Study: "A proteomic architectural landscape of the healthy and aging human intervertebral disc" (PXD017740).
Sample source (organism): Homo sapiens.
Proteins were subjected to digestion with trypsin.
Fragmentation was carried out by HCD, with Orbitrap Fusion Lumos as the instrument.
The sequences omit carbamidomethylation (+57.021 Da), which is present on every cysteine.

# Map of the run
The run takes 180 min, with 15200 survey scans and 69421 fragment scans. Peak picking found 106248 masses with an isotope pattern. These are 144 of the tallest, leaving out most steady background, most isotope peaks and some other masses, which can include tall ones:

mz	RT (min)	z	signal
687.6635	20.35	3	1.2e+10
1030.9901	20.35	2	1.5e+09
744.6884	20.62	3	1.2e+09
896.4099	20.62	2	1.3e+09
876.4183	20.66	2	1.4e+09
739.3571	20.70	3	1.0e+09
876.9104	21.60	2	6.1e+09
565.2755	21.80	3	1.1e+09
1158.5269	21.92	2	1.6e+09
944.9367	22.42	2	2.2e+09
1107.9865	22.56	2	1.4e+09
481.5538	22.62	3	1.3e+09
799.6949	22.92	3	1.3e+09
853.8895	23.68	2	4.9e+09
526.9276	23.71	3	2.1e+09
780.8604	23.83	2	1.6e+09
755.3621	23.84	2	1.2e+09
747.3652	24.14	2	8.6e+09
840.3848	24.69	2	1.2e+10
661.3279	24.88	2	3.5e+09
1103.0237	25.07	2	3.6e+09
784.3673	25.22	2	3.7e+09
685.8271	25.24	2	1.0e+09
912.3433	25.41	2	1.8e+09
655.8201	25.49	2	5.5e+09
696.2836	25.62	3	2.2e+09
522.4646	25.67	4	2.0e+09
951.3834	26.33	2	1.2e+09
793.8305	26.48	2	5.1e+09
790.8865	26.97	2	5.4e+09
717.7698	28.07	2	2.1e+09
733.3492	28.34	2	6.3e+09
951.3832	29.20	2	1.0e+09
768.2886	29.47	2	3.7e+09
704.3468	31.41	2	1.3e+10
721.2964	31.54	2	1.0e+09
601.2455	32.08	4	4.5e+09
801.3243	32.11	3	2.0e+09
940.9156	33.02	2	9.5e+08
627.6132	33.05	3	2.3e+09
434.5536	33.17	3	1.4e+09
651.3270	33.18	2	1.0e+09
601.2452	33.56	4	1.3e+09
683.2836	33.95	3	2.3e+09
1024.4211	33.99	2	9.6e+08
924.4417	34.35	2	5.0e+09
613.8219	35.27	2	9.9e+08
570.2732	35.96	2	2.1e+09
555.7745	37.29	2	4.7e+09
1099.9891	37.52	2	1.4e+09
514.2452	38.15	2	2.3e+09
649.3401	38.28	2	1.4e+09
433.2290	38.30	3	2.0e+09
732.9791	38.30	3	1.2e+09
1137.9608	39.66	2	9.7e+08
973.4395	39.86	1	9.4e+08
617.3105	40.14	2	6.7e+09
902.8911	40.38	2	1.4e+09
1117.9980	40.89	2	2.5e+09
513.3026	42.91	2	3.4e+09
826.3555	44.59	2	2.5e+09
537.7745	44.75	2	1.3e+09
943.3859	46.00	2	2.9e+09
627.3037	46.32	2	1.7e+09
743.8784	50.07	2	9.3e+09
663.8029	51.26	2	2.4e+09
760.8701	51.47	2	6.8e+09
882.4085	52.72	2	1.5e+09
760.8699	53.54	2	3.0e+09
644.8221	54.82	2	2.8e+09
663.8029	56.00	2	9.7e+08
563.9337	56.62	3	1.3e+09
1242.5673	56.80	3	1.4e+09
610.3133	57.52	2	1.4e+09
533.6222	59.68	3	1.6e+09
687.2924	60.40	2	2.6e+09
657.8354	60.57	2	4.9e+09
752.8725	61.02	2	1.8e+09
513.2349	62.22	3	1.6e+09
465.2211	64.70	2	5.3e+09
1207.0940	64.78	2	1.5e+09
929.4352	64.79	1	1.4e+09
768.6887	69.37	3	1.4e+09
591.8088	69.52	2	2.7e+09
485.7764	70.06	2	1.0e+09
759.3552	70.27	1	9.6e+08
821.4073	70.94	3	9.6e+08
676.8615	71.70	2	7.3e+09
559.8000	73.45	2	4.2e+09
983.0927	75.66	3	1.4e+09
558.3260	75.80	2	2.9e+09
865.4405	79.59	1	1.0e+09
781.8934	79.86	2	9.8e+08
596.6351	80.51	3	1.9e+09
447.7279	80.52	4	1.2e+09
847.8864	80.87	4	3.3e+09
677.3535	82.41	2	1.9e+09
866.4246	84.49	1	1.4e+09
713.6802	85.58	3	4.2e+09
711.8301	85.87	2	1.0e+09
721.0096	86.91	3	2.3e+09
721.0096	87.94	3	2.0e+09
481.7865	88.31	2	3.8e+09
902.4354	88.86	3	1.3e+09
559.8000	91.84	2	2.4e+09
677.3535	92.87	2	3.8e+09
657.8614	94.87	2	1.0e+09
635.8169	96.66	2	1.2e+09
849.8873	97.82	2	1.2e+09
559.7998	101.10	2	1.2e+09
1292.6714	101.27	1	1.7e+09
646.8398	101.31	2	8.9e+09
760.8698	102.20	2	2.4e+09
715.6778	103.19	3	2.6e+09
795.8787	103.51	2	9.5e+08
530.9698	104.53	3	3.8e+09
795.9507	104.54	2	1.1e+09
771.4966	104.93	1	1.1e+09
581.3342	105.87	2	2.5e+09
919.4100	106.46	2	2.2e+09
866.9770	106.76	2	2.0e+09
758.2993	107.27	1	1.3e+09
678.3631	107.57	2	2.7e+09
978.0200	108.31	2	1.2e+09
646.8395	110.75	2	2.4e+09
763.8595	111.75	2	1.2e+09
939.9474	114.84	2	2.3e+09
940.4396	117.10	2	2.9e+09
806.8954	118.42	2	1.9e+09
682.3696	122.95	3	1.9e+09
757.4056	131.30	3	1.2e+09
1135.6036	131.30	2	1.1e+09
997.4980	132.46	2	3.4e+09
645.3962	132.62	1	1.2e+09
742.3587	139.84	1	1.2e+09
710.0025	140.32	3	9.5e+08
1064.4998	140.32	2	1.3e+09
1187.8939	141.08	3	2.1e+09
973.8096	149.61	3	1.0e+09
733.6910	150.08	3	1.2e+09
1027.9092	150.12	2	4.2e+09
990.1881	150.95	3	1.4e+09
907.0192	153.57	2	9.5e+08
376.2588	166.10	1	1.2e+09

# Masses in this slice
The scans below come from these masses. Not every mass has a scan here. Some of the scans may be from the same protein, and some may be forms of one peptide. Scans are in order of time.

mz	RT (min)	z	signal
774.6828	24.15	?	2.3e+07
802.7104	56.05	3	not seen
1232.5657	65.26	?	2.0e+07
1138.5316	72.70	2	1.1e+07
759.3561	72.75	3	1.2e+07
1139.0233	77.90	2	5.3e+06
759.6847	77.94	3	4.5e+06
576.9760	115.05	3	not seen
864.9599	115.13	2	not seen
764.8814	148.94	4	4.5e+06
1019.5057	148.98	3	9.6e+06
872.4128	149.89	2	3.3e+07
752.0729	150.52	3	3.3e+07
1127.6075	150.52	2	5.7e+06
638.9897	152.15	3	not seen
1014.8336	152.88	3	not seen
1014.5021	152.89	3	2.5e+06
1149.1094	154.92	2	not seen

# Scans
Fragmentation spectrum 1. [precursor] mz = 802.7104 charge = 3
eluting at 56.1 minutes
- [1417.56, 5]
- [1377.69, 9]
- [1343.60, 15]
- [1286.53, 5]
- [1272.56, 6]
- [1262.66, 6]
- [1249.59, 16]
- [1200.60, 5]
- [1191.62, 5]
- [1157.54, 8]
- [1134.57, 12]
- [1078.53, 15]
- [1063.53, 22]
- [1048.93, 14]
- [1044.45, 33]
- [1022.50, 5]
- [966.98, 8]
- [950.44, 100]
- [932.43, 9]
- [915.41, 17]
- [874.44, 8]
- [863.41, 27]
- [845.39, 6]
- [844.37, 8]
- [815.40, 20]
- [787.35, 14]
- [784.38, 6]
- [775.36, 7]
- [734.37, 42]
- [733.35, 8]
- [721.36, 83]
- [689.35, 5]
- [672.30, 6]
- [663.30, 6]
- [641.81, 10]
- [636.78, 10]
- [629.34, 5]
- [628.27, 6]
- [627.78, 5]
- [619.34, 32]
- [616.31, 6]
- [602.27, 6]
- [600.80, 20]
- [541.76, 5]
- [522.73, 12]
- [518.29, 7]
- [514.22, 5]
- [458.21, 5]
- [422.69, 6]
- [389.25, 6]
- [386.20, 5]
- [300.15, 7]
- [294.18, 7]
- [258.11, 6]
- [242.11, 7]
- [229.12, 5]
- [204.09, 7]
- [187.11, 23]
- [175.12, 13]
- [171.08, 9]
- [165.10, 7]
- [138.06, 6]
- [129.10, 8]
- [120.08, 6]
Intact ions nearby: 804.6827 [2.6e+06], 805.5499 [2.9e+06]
Match: KGCQQGQGAEIN[+0.9840]AISEN[+0.9840]TETLR (prob. 99%)
Protein: Thrombospondin-2 (THBS2, P35442)
Explained peaks: 175.12 y1, 389.25 y3, 518.29 y4, 619.34 y5, 734.37 y6, 863.41 y7, 950.44 y8, 1063.53 y9, 1134.57 y10, 1249.59 y11, 602.27 b5, 787.35 b7, 844.37 b8, 422.69 b8++, 915.41 b9, 458.21 b9++, 1044.45 b10, 522.73 b10++, 1157.54 b11, 1272.56 b12, 636.78 b12++, 1343.60 b13, 672.30 b13++, 845.39 y7-H2O, 932.43 y8-H2O, 514.22 b10-NH3++, 627.78 b12-H2O++, 628.27 b12-NH3++, 663.30 b13-H2O++, 229.12 int. IN[+0.9840], 258.11 int. GAE, 300.15 int. IN[+0.9840]A

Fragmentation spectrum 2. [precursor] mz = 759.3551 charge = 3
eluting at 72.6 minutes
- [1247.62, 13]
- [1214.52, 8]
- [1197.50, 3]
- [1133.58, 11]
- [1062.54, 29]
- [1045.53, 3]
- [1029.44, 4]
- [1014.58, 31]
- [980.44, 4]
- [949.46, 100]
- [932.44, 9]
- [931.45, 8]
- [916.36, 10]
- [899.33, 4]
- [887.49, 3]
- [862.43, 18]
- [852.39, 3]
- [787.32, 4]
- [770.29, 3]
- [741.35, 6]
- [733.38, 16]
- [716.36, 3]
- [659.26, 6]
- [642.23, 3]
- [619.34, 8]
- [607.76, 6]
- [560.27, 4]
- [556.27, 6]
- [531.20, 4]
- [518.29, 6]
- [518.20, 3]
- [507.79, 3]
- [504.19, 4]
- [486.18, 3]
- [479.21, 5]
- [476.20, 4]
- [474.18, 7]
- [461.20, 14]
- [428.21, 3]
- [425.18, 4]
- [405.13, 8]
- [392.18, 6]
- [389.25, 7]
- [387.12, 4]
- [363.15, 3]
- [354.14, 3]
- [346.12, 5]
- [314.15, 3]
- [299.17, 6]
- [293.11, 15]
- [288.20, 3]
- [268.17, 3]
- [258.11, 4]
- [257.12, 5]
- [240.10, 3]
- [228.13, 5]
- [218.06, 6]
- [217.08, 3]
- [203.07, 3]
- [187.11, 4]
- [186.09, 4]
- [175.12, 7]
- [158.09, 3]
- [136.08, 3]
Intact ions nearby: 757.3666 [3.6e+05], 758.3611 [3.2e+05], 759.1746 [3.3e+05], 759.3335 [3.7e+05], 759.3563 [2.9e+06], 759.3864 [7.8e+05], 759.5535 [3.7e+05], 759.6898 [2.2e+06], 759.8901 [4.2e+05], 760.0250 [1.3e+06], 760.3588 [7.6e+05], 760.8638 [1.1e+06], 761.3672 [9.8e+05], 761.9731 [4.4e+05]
Compared with scan 1, the neutral mass is about 130.07 Da lighter. The peaks in common include scan 1's y1, y3, y4 and y5.
Match: GCQQGQGAEINAISENTETLR (prob. 99%)
Protein: Thrombospondin-2 (THBS2, P35442)
Explained peaks: 175.12 y1, 288.20 y2, 389.25 y3, 518.29 y4, 619.34 y5, 733.38 y6, 862.43 y7, 949.46 y8, 1062.54 y9, 1133.58 y10, 1247.62 y11, 218.06 b2, 346.12 b3, 474.18 b4, 531.20 b5, 659.26 b6, 787.32 b8, 916.36 b9, 1029.44 b10, 1214.52 b12, 158.09 y1-NH3, 716.36 y6-NH3, 931.45 y8-H2O, 932.44 y8-NH3, 642.23 b6-NH3, 770.29 b8-NH3, 899.33 b9-NH3, 1197.50 b12-NH3, 186.09 int. QG, 217.08 int. SE, 228.13 int. IN, 240.10 int. GAE-H2O, 257.12 int. QQ, 258.11 int. GAE, 299.17 int. INA, 314.15 int. QQG, 428.21 int. AEIN

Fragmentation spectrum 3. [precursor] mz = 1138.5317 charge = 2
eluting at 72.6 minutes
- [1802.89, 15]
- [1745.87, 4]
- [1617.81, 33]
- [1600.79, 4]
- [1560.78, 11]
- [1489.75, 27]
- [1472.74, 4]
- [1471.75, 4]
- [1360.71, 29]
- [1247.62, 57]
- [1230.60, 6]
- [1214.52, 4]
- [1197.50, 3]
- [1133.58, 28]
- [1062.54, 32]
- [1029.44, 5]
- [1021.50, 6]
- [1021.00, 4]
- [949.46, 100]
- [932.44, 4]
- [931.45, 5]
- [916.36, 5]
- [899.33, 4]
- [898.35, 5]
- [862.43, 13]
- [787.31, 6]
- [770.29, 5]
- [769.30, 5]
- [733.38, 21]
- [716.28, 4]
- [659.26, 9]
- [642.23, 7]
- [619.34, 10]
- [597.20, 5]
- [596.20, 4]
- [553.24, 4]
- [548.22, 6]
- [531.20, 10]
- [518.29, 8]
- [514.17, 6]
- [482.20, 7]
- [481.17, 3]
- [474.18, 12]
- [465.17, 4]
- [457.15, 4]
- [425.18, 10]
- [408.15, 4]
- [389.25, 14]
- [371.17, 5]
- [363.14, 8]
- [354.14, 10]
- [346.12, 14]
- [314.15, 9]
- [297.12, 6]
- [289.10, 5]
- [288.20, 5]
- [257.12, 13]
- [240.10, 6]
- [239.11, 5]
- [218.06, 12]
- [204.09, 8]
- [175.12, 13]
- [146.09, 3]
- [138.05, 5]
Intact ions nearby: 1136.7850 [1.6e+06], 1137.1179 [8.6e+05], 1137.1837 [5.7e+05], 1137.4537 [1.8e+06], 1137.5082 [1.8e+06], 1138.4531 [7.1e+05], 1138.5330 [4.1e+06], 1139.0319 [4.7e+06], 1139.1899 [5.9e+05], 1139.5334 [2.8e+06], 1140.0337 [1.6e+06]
The same neutral mass as scan 2, in a different charge state and at about the same time. Shared peaks include that scan's y4, y5, y6, y7, y8, y9, y10 and y11.
Match: GCQQGQGAEINAISENTETLR (prob. 99%)
Protein: Thrombospondin-2 (THBS2, P35442)
Explained peaks: 175.12 y1, 288.20 y2, 389.25 y3, 518.29 y4, 619.34 y5, 733.38 y6, 862.43 y7, 949.46 y8, 1062.54 y9, 1133.58 y10, 1247.62 y11, 1360.71 y12, 1489.75 y13, 1560.78 y14, 1617.81 y15, 1745.87 y16, 1802.89 y17, 218.06 b2, 346.12 b3, 474.18 b4, 531.20 b5, 659.26 b6, 716.28 b7, 787.31 b8, 916.36 b9, 1029.44 b10, 1214.52 b12, 931.45 y8-H2O, 932.44 y8-NH3, 1230.60 y11-NH3, 1471.75 y13-H2O, 1600.79 y15-NH3, 1021.00 y19-H2O++, 1021.50 y19-NH3++, 457.15 b4-NH3, 514.17 b5-NH3, 642.23 b6-NH3, 769.30 b8-H2O, 770.29 b8-NH3, 898.35 b9-H2O, 899.33 b9-NH3, 1197.50 b12-NH3, 257.12 int. QQ, 289.10 int. CQ, 314.15 int. QQG, 371.17 int. QGQG, 1472.74 y13-H2O isotope

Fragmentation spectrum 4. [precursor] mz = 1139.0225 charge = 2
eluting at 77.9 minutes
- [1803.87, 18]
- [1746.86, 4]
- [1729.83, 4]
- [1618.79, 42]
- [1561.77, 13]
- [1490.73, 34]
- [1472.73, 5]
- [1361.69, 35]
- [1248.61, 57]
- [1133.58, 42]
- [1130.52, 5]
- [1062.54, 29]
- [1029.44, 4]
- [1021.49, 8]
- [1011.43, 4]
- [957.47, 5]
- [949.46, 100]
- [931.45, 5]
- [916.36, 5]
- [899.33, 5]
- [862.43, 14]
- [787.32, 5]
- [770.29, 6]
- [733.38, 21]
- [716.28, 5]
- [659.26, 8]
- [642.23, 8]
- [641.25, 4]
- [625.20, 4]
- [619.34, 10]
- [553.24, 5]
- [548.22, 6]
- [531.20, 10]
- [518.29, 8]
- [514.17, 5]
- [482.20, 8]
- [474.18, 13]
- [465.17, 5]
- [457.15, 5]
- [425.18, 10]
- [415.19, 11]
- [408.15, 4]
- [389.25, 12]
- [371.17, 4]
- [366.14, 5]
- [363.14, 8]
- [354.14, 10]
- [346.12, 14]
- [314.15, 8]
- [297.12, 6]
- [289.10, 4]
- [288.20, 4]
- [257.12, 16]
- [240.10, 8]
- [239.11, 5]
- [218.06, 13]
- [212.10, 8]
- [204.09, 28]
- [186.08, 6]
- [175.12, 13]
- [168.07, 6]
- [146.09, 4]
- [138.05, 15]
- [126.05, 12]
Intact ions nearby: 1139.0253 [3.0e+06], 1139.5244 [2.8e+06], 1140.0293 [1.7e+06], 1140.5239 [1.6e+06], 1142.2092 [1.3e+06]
Against scan 3, this peptide measures about 0.98 Da heavier. The peaks in common include scan 3's y3, y4, y5, y6, y7, y8, y9 and y10. Shifted by that mass: that scan's y11 to 1248.61, y12 to 1361.69, y13 to 1490.73, y14 to 1561.77, y15 to 1618.79.
Match: GCQQGQGAEIN[+0.9840]AISENTETLR (prob. 99%)
Protein: Thrombospondin-2 (THBS2, P35442)
Explained peaks: 175.12 y1, 288.20 y2, 389.25 y3, 518.29 y4, 619.34 y5, 733.38 y6, 862.43 y7, 949.46 y8, 1062.54 y9, 1133.58 y10, 1248.61 y11, 1361.69 y12, 1490.73 y13, 1561.77 y14, 1618.79 y15, 1746.86 y16, 1803.87 y17, 218.06 b2, 346.12 b3, 474.18 b4, 531.20 b5, 659.26 b6, 716.28 b7, 787.32 b8, 916.36 b9, 1029.44 b10, 931.45 y8-H2O, 1472.73 y13-H2O, 1729.83 y16-NH3, 957.47 y18-H2O++, 1021.49 y19-H2O++, 457.15 b4-NH3, 514.17 b5-NH3, 641.25 b6-H2O, 642.23 b6-NH3, 770.29 b8-NH3, 899.33 b9-NH3, 1011.43 b10-H2O, 1130.52 precursor-NH3++, 257.12 int. QQ, 289.10 int. CQ, 314.15 int. QQG, 371.17 int. QGQG

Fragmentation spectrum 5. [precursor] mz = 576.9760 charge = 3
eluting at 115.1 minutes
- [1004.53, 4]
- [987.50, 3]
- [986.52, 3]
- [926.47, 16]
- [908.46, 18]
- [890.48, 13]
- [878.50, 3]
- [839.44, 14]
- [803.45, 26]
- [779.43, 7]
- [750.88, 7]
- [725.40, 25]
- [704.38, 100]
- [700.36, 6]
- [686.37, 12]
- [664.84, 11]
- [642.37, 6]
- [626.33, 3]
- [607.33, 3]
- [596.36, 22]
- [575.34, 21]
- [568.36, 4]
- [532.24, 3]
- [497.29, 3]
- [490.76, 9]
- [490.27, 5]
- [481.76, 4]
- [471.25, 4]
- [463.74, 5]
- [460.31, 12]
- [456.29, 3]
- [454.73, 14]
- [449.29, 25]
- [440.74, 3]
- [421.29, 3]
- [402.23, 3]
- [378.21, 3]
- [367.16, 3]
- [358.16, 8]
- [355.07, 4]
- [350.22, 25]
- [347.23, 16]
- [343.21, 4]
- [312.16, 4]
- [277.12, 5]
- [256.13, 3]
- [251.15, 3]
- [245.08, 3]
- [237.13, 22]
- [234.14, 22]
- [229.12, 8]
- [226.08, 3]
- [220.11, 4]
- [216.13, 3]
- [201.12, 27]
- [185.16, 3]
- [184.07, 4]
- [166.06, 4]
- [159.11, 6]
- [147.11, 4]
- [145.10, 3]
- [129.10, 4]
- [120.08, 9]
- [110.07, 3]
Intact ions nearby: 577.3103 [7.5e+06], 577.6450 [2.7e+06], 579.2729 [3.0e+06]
Match: VHLVFENSVEDILSK (prob. 99%)
Protein: Thrombospondin-2 (THBS2, P35442)
Explained peaks: 147.11 y1, 234.14 y2, 347.23 y3, 460.31 y4, 575.34 y5, 704.38 y6, 803.45 y7, 402.23 y7++, 890.48 y8, 1004.53 y9, 237.13 b2, 350.22 b3, 449.29 b4, 596.36 b5, 725.40 b6, 839.44 b7, 926.47 b8, 463.74 b8++, 129.10 y1-H2O, 216.13 y2-H2O, 686.37 y6-H2O, 986.52 y9-H2O, 987.50 y9-NH3, 908.46 b8-H2O, 454.73 b8-H2O++, 421.29 a4, 568.36 a5, 201.12 int. LS, 229.12 int. VE, 245.08 int. ED, 251.15 int. HL, 277.12 int. FE, 358.16 int. EDI, 471.25 int. EDIL, 497.29 int. HLVF, 110.07 imm. H, 120.08 imm. F

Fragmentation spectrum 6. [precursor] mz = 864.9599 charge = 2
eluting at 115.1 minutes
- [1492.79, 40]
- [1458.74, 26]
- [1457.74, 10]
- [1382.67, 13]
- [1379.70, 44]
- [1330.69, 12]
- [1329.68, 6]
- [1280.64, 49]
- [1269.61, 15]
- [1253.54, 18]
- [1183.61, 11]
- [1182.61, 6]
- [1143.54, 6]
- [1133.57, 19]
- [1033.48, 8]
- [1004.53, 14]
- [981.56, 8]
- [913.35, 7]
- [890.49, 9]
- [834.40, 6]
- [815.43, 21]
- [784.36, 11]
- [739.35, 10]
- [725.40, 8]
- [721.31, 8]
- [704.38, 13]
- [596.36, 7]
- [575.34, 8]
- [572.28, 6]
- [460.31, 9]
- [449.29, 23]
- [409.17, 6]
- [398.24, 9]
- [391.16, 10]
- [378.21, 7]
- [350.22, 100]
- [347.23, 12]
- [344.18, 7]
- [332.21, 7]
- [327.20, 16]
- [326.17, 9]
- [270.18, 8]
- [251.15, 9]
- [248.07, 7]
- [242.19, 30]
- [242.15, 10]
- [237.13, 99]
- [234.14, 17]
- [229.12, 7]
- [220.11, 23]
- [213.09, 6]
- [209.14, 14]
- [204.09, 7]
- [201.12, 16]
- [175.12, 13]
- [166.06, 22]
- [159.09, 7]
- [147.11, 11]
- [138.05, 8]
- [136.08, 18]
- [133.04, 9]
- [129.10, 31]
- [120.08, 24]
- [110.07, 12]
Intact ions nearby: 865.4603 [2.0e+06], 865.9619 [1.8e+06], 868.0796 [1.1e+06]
The same neutral mass as scan 5, at another charge and at about the same time. Recurring here: that scan's y1, y2, y3, y4, y5, y6, y8 and y9.
Match: VHLVFENSVEDILSK (prob. 99%)
Protein: Thrombospondin-2 (THBS2, P35442)
Explained peaks: 147.11 y1, 234.14 y2, 347.23 y3, 460.31 y4, 575.34 y5, 704.38 y6, 890.49 y8, 1004.53 y9, 1133.57 y10, 1280.64 y11, 1379.70 y12, 1492.79 y13, 815.43 y14++, 237.13 b2, 350.22 b3, 449.29 b4, 596.36 b5, 725.40 b6, 1269.61 b11, 129.10 y1-H2O, 332.21 b3-H2O, 209.14 a2, 201.12 int. LS, 229.12 int. VE, 251.15 int. HL, 391.16 int. FEN, 110.07 imm. H, 120.08 imm. F

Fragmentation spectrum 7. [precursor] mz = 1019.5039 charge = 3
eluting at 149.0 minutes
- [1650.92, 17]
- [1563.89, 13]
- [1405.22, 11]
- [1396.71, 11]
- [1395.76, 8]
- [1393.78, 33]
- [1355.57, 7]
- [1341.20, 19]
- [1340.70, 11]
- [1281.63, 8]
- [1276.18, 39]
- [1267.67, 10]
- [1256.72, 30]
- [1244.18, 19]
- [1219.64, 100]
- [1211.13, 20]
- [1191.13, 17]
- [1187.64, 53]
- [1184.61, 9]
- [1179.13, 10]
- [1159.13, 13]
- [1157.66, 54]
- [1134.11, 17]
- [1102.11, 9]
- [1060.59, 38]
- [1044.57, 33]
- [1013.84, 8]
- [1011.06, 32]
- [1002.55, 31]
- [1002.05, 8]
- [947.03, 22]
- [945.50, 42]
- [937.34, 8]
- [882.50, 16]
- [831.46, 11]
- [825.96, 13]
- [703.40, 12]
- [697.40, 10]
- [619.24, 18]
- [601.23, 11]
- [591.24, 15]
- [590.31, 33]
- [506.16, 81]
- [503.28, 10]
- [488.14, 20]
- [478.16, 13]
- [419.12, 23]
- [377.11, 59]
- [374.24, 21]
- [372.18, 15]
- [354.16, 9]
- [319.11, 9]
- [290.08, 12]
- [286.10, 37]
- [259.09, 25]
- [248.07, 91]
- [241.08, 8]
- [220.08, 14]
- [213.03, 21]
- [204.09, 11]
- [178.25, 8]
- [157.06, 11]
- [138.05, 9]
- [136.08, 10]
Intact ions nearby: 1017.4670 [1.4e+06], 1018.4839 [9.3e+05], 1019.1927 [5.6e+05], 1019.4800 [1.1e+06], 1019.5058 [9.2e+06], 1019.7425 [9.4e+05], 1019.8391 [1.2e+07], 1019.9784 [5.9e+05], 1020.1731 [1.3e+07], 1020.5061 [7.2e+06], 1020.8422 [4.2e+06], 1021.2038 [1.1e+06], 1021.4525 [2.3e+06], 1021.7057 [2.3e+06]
Match: SCEELGNM[+15.9949]VQELSGLHVLVNQLSENLK (prob. 99%)
Protein: Thrombospondin-2 (THBS2, P35442)
Explained peaks: 374.24 y3, 503.28 y4, 590.31 y5, 703.40 y6, 831.46 y7, 945.50 y8, 1044.57 y9, 1157.66 y10, 1256.72 y11, 1393.78 y12, 697.40 y12++, 1563.89 y14, 1650.92 y15, 825.96 y15++, 882.50 y16++, 947.03 y17++, 1011.06 y18++, 1060.59 y19++, 1134.11 y20++, 1191.13 y21++, 1219.64 y22++, 1276.18 y23++, 1340.70 y24++, 1405.22 y25++, 248.07 b2, 377.11 b3, 506.16 b4, 619.24 b5, 937.34 b8, 1002.05 y18-H2O++, 1002.55 y18-NH3++, 1102.11 y20-CH4SO++, 1159.13 y21-CH4SO++, 1187.64 y22-CH4SO++, 1211.13 y22-NH3++, 1244.18 y23-CH4SO++, 1267.67 y23-NH3++, 1396.71 y25-NH3++, 488.14 b4-H2O, 601.23 b5-H2O, 220.08 a2, 478.16 a4, 591.24 a5, 1013.84 precursor-NH3+++, 241.08 int. EE-H2O, 259.09 int. EE, 290.08 int. CE, 319.11 int. GNM[+15.9949], 354.16 int. EEL-H2O, 372.18 int. EEL, 419.12 int. CEE, 1341.20 y24++ isotope

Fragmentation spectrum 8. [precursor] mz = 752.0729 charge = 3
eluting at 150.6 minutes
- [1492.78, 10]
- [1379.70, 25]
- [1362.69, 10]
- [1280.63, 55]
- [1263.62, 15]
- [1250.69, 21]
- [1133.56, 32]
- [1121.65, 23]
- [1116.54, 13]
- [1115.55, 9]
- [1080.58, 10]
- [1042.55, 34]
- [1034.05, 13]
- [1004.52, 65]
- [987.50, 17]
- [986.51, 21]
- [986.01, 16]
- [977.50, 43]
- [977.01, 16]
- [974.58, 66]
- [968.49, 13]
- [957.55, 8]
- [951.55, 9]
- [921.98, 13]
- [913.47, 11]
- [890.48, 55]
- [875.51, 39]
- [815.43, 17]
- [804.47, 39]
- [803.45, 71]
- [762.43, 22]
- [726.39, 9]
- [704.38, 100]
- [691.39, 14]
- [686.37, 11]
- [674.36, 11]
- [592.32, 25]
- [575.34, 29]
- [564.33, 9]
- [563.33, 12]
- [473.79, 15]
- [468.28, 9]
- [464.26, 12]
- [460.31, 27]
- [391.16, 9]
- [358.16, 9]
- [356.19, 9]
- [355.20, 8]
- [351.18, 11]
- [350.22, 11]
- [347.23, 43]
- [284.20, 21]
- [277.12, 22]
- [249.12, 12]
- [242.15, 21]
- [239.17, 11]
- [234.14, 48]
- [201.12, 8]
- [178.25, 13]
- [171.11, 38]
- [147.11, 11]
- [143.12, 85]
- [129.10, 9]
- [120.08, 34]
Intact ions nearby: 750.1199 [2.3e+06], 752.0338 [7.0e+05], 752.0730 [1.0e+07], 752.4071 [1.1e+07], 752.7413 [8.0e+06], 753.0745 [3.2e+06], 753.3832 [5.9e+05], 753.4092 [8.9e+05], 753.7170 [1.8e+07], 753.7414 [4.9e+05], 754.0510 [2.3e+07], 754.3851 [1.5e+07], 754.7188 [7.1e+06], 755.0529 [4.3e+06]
Relative to scan 5, this peptide measures about 525.29 Da heavier. Shared peaks include scan 5's y2, y3, y4, y5, y6, y7, y8 and y9. Moved by the same mass: that scan's b2 to 762.43 (b7 here), b3 to 875.51 (b8 here), b4 to 974.58 (b9 here), b5 to 1121.65 (b10 here), b6 to 1250.69 (b11 here).
Match: GLLQNVHLVFENSVEDILSK (prob. 99%)
Protein: Thrombospondin-2 (THBS2, P35442)
Explained peaks: 147.11 y1, 234.14 y2, 347.23 y3, 460.31 y4, 575.34 y5, 704.38 y6, 803.45 y7, 890.48 y8, 1004.52 y9, 1133.56 y10, 1280.63 y11, 1379.70 y12, 1492.78 y13, 815.43 y14++, 921.98 y16++, 986.01 y17++, 1042.55 y18++, 171.11 b2, 284.20 b3, 762.43 b7, 875.51 b8, 974.58 b9, 1121.65 b10, 1250.69 b11, 726.39 b13++, 129.10 y1-H2O, 686.37 y6-H2O, 986.51 y9-H2O, 987.50 y9-NH3, 1115.55 y10-H2O, 1116.54 y10-NH3, 1263.62 y11-NH3, 1362.69 y12-NH3, 913.47 y16-NH3++, 977.01 y17-H2O++, 977.50 y17-NH3++, 1034.05 y18-NH3++, 957.55 b9-NH3, 143.12 a2, 201.12 int. LS, 242.15 int. LQ, 249.12 int. FE-CO, 277.12 int. FE, 350.22 int. VHL, 351.18 int. NVH, 356.19 int. LQN, 358.16 int. EDI, 391.16 int. FEN, 464.26 int. NVHL, 120.08 imm. F

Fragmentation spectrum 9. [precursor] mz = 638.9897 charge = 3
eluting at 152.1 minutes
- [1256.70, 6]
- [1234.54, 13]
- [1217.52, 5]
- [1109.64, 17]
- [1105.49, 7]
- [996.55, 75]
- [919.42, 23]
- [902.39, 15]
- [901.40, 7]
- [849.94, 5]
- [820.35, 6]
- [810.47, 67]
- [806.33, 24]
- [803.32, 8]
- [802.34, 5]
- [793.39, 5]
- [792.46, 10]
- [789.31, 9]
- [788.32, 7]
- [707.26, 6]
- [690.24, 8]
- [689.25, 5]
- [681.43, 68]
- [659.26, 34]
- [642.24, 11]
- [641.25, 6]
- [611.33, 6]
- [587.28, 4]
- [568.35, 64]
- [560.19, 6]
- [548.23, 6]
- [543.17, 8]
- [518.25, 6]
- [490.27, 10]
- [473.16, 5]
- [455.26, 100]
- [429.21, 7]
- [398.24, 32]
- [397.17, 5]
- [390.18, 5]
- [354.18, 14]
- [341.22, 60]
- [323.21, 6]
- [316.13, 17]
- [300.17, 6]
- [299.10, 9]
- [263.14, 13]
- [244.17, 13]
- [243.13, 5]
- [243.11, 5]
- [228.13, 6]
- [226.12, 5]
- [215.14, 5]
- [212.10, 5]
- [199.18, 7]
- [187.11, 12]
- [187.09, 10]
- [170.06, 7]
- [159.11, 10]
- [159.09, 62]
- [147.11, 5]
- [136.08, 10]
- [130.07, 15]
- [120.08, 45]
Match: VSN[+0.9840]DNQFLWELIGGPPK (prob. 55%); alternatively VSNDN[+0.9840]QFLWELIGGPPK (prob. 30%); alternatively VSNDNQ[+0.9840]FLWELIGGPPK (prob. 10%)
Protein: Thrombospondin-2 (THBS2, P35442)
Explained peaks for the leading candidate: 147.11 y1, 244.17 y2, 341.22 y3, 398.24 y4, 455.26 y5, 228.13 y5++, 568.35 y6, 681.43 y7, 810.47 y8, 996.55 y9, 1109.64 y10, 1256.70 y11, 187.11 b2, 659.26 b6, 806.33 b7, 919.42 b8, 1105.49 b9, 1234.54 b10, 323.21 y3-H2O, 792.46 y8-H2O, 490.27 y9-NH3++, 641.25 b6-H2O, 642.24 b6-NH3, 788.32 b7-H2O, 789.31 b7-NH3, 901.40 b8-H2O, 902.39 b8-NH3, 1217.52 b10-NH3, 159.11 a2, 212.10 int. GGP, 215.14 int. EL-CO, 243.11 int. NQ, 243.13 int. EL, 300.17 int. LW, 316.13 int. WE, 390.18 int. NQF, 429.21 int. LWE, 473.16 int. N[+0.9840]DNQ, 120.08 imm. F, 159.09 imm. W

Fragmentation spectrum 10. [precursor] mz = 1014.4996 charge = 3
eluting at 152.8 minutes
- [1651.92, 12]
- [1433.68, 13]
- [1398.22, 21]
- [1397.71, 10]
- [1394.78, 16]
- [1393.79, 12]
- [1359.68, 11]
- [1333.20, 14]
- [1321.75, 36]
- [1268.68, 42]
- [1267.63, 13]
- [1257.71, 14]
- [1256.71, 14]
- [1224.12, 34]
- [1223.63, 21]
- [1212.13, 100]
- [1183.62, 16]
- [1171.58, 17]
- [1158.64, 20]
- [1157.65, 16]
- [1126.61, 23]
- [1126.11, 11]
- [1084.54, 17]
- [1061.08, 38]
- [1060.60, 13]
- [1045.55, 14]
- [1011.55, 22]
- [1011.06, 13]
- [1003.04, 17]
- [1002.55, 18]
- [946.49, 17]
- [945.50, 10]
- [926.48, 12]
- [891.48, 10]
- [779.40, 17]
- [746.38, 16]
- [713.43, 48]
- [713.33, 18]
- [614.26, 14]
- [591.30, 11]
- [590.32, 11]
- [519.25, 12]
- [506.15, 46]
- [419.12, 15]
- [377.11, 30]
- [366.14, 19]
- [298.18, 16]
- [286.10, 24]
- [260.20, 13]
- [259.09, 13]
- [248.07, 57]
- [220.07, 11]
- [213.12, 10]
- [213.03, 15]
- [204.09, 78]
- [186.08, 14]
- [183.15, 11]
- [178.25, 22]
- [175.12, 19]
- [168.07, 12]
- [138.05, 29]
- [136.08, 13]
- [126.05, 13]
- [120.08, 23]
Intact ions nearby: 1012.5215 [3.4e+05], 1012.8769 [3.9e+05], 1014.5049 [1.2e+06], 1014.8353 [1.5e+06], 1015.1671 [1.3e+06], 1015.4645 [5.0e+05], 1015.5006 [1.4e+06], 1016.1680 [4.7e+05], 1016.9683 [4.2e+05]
Match: SCEELGNMVQELSGLHVLVNQLSEN[+0.9840]LK (prob. 45%); alternatively SCEELGNMVQELSGLHVLVN[+0.9840]QLSENLK (prob. 35%); alternatively SCEELGNMVQELSGLHVLVNQ[+0.9840]LSENLK (prob. 15%)
Protein: Thrombospondin-2 (THBS2, P35442)
Explained peaks for the leading candidate: 260.20 y2, 591.30 y5, 946.49 y8, 1045.55 y9, 1158.64 y10, 1257.71 y11, 1394.78 y12, 1651.92 y15, 1011.55 y18++, 1061.08 y19++, 1126.61 y20++, 1183.62 y21++, 1212.13 y22++, 1268.68 y23++, 1333.20 y24++, 1397.71 y25++, 248.07 b2, 377.11 b3, 506.15 b4, 1002.55 y18-H2O++, 1003.04 y18-NH3++, 220.07 a2, 259.09 int. EE, 419.12 int. CEE, 1398.22 y25++ isotope

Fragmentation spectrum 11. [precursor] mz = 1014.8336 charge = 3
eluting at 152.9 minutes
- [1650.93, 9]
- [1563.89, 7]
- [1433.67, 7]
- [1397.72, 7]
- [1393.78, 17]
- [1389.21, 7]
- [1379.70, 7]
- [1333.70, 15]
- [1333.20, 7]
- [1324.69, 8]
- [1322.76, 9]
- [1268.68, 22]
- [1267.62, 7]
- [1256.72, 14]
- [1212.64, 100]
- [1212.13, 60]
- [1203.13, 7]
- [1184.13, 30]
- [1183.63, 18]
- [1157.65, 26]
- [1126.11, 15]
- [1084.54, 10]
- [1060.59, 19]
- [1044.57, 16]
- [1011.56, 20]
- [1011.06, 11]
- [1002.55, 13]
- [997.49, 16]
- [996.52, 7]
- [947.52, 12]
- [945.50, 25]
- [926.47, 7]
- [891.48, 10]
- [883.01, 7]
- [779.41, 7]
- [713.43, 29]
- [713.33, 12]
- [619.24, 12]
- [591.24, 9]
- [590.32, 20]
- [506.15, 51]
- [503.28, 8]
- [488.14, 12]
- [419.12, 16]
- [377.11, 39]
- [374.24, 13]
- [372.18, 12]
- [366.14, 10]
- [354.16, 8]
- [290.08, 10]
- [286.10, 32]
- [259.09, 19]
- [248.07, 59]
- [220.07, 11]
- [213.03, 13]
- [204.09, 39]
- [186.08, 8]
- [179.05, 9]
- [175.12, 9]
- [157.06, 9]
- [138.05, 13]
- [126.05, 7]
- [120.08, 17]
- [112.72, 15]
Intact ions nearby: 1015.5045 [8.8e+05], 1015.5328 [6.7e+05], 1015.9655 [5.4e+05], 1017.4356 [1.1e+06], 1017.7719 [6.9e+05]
Match: SCEELGN[+0.9840]MVQELSGLHVLVNQLSENLK selected as M+1 (prob. 90%)
Protein: Thrombospondin-2 (THBS2, P35442)
Explained peaks: 374.24 y3, 503.28 y4, 590.32 y5, 945.50 y8, 1044.57 y9, 1157.65 y10, 1256.72 y11, 1393.78 y12, 1563.89 y14, 1650.93 y15, 1011.06 y18++, 1060.59 y19++, 1126.11 y20++, 1183.63 y21++, 1212.13 y22++, 1268.68 y23++, 1333.20 y24++, 1397.72 y25++, 248.07 b2, 377.11 b3, 506.15 b4, 619.24 b5, 1002.55 y18-NH3++, 1203.13 y22-H2O++, 1324.69 y24-NH3++, 1389.21 y25-NH3++, 488.14 b4-H2O, 220.07 a2, 591.24 a5, 259.09 int. EE, 290.08 int. CE, 354.16 int. EEL-H2O, 372.18 int. EEL, 419.12 int. CEE, 1011.56 y18++ isotope, 1184.13 y21++ isotope, 1212.64 y22++ isotope, 1333.70 y24++ isotope

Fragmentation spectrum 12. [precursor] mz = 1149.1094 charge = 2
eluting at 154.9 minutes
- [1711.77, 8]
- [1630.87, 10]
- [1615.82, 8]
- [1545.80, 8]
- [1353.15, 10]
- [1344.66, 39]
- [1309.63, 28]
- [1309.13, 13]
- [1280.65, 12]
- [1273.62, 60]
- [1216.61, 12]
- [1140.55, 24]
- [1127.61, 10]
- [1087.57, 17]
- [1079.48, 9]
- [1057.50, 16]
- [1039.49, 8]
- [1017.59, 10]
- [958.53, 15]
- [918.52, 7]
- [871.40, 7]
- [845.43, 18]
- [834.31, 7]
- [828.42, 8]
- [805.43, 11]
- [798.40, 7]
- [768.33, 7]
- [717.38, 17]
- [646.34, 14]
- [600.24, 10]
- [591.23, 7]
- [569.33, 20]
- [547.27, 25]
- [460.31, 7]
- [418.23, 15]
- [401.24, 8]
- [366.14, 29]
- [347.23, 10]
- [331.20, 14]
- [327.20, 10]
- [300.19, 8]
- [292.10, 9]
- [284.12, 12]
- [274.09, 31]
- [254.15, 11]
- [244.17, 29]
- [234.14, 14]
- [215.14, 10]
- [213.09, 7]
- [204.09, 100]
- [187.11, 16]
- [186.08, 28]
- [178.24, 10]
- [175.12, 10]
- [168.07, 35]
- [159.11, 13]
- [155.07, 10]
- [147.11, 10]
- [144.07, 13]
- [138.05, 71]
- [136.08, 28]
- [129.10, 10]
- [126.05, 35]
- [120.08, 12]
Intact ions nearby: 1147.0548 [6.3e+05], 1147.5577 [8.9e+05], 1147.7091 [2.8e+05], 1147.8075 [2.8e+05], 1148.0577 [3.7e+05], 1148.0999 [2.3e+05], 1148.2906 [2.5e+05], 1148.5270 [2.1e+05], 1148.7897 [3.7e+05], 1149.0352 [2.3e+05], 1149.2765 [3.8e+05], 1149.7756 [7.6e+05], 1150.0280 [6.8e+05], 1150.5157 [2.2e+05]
Match: [+43.0058]-GLLQNVHLVFENSVEDILSK (prob. 30%); alternatively something else (prob. 70%)
Protein: Thrombospondin-2 (THBS2, P35442), if the peptide is right
Explained peaks: 147.11 y1, 234.14 y2, 347.23 y3, 460.31 y4, 1280.65 y11, 327.20 b3, 805.43 b7, 918.52 b8, 1017.59 b9, 129.10 y1-H2O, 120.08 imm. F

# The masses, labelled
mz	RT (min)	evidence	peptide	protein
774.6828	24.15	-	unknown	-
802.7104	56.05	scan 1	KGCQQGQGAEIN[+0.9840]AISEN[+0.9840]TETLR	THBS2
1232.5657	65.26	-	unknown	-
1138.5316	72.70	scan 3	GCQQGQGAEINAISENTETLR	THBS2
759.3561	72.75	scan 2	GCQQGQGAEINAISENTETLR	THBS2
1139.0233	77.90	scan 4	GCQQGQGAEIN[+0.9840]AISENTETLR	THBS2
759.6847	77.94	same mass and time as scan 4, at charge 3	GCQQGQGAEIN[+0.9840]AISENTETLR	THBS2
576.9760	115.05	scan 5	VHLVFENSVEDILSK	THBS2
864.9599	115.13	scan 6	VHLVFENSVEDILSK	THBS2
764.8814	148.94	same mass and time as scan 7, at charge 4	SCEELGNM[+15.9949]VQELSGLHVLVNQLSENLK	THBS2
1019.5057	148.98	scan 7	SCEELGNM[+15.9949]VQELSGLHVLVNQLSENLK	THBS2
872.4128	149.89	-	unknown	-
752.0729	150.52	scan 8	GLLQNVHLVFENSVEDILSK	THBS2
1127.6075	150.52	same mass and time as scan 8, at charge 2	GLLQNVHLVFENSVEDILSK	THBS2
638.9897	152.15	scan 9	VSN[+0.9840]DNQFLWELIGGPPK (site uncertain)	THBS2
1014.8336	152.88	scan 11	SCEELGN[+0.9840]MVQELSGLHVLVNQLSENLK selected as M+1	THBS2
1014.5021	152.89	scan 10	SCEELGNMVQELSGLHVLVNQLSEN[+0.9840]LK (site uncertain)	THBS2
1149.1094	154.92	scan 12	[+43.0058]-GLLQNVHLVFENSVEDILSK (only a guess)	THBS2, if the peptide is right

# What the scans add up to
- Scans 1, 2, 3, 4, 5, 6, 7, 8, 9, 10 and 11: 6 peptides of Thrombospondin-2 (THBS2, P35442). These scans cover residues 204-245, 269-295 and 297-313 of its 1172 residues. Scan 12 may belong here too.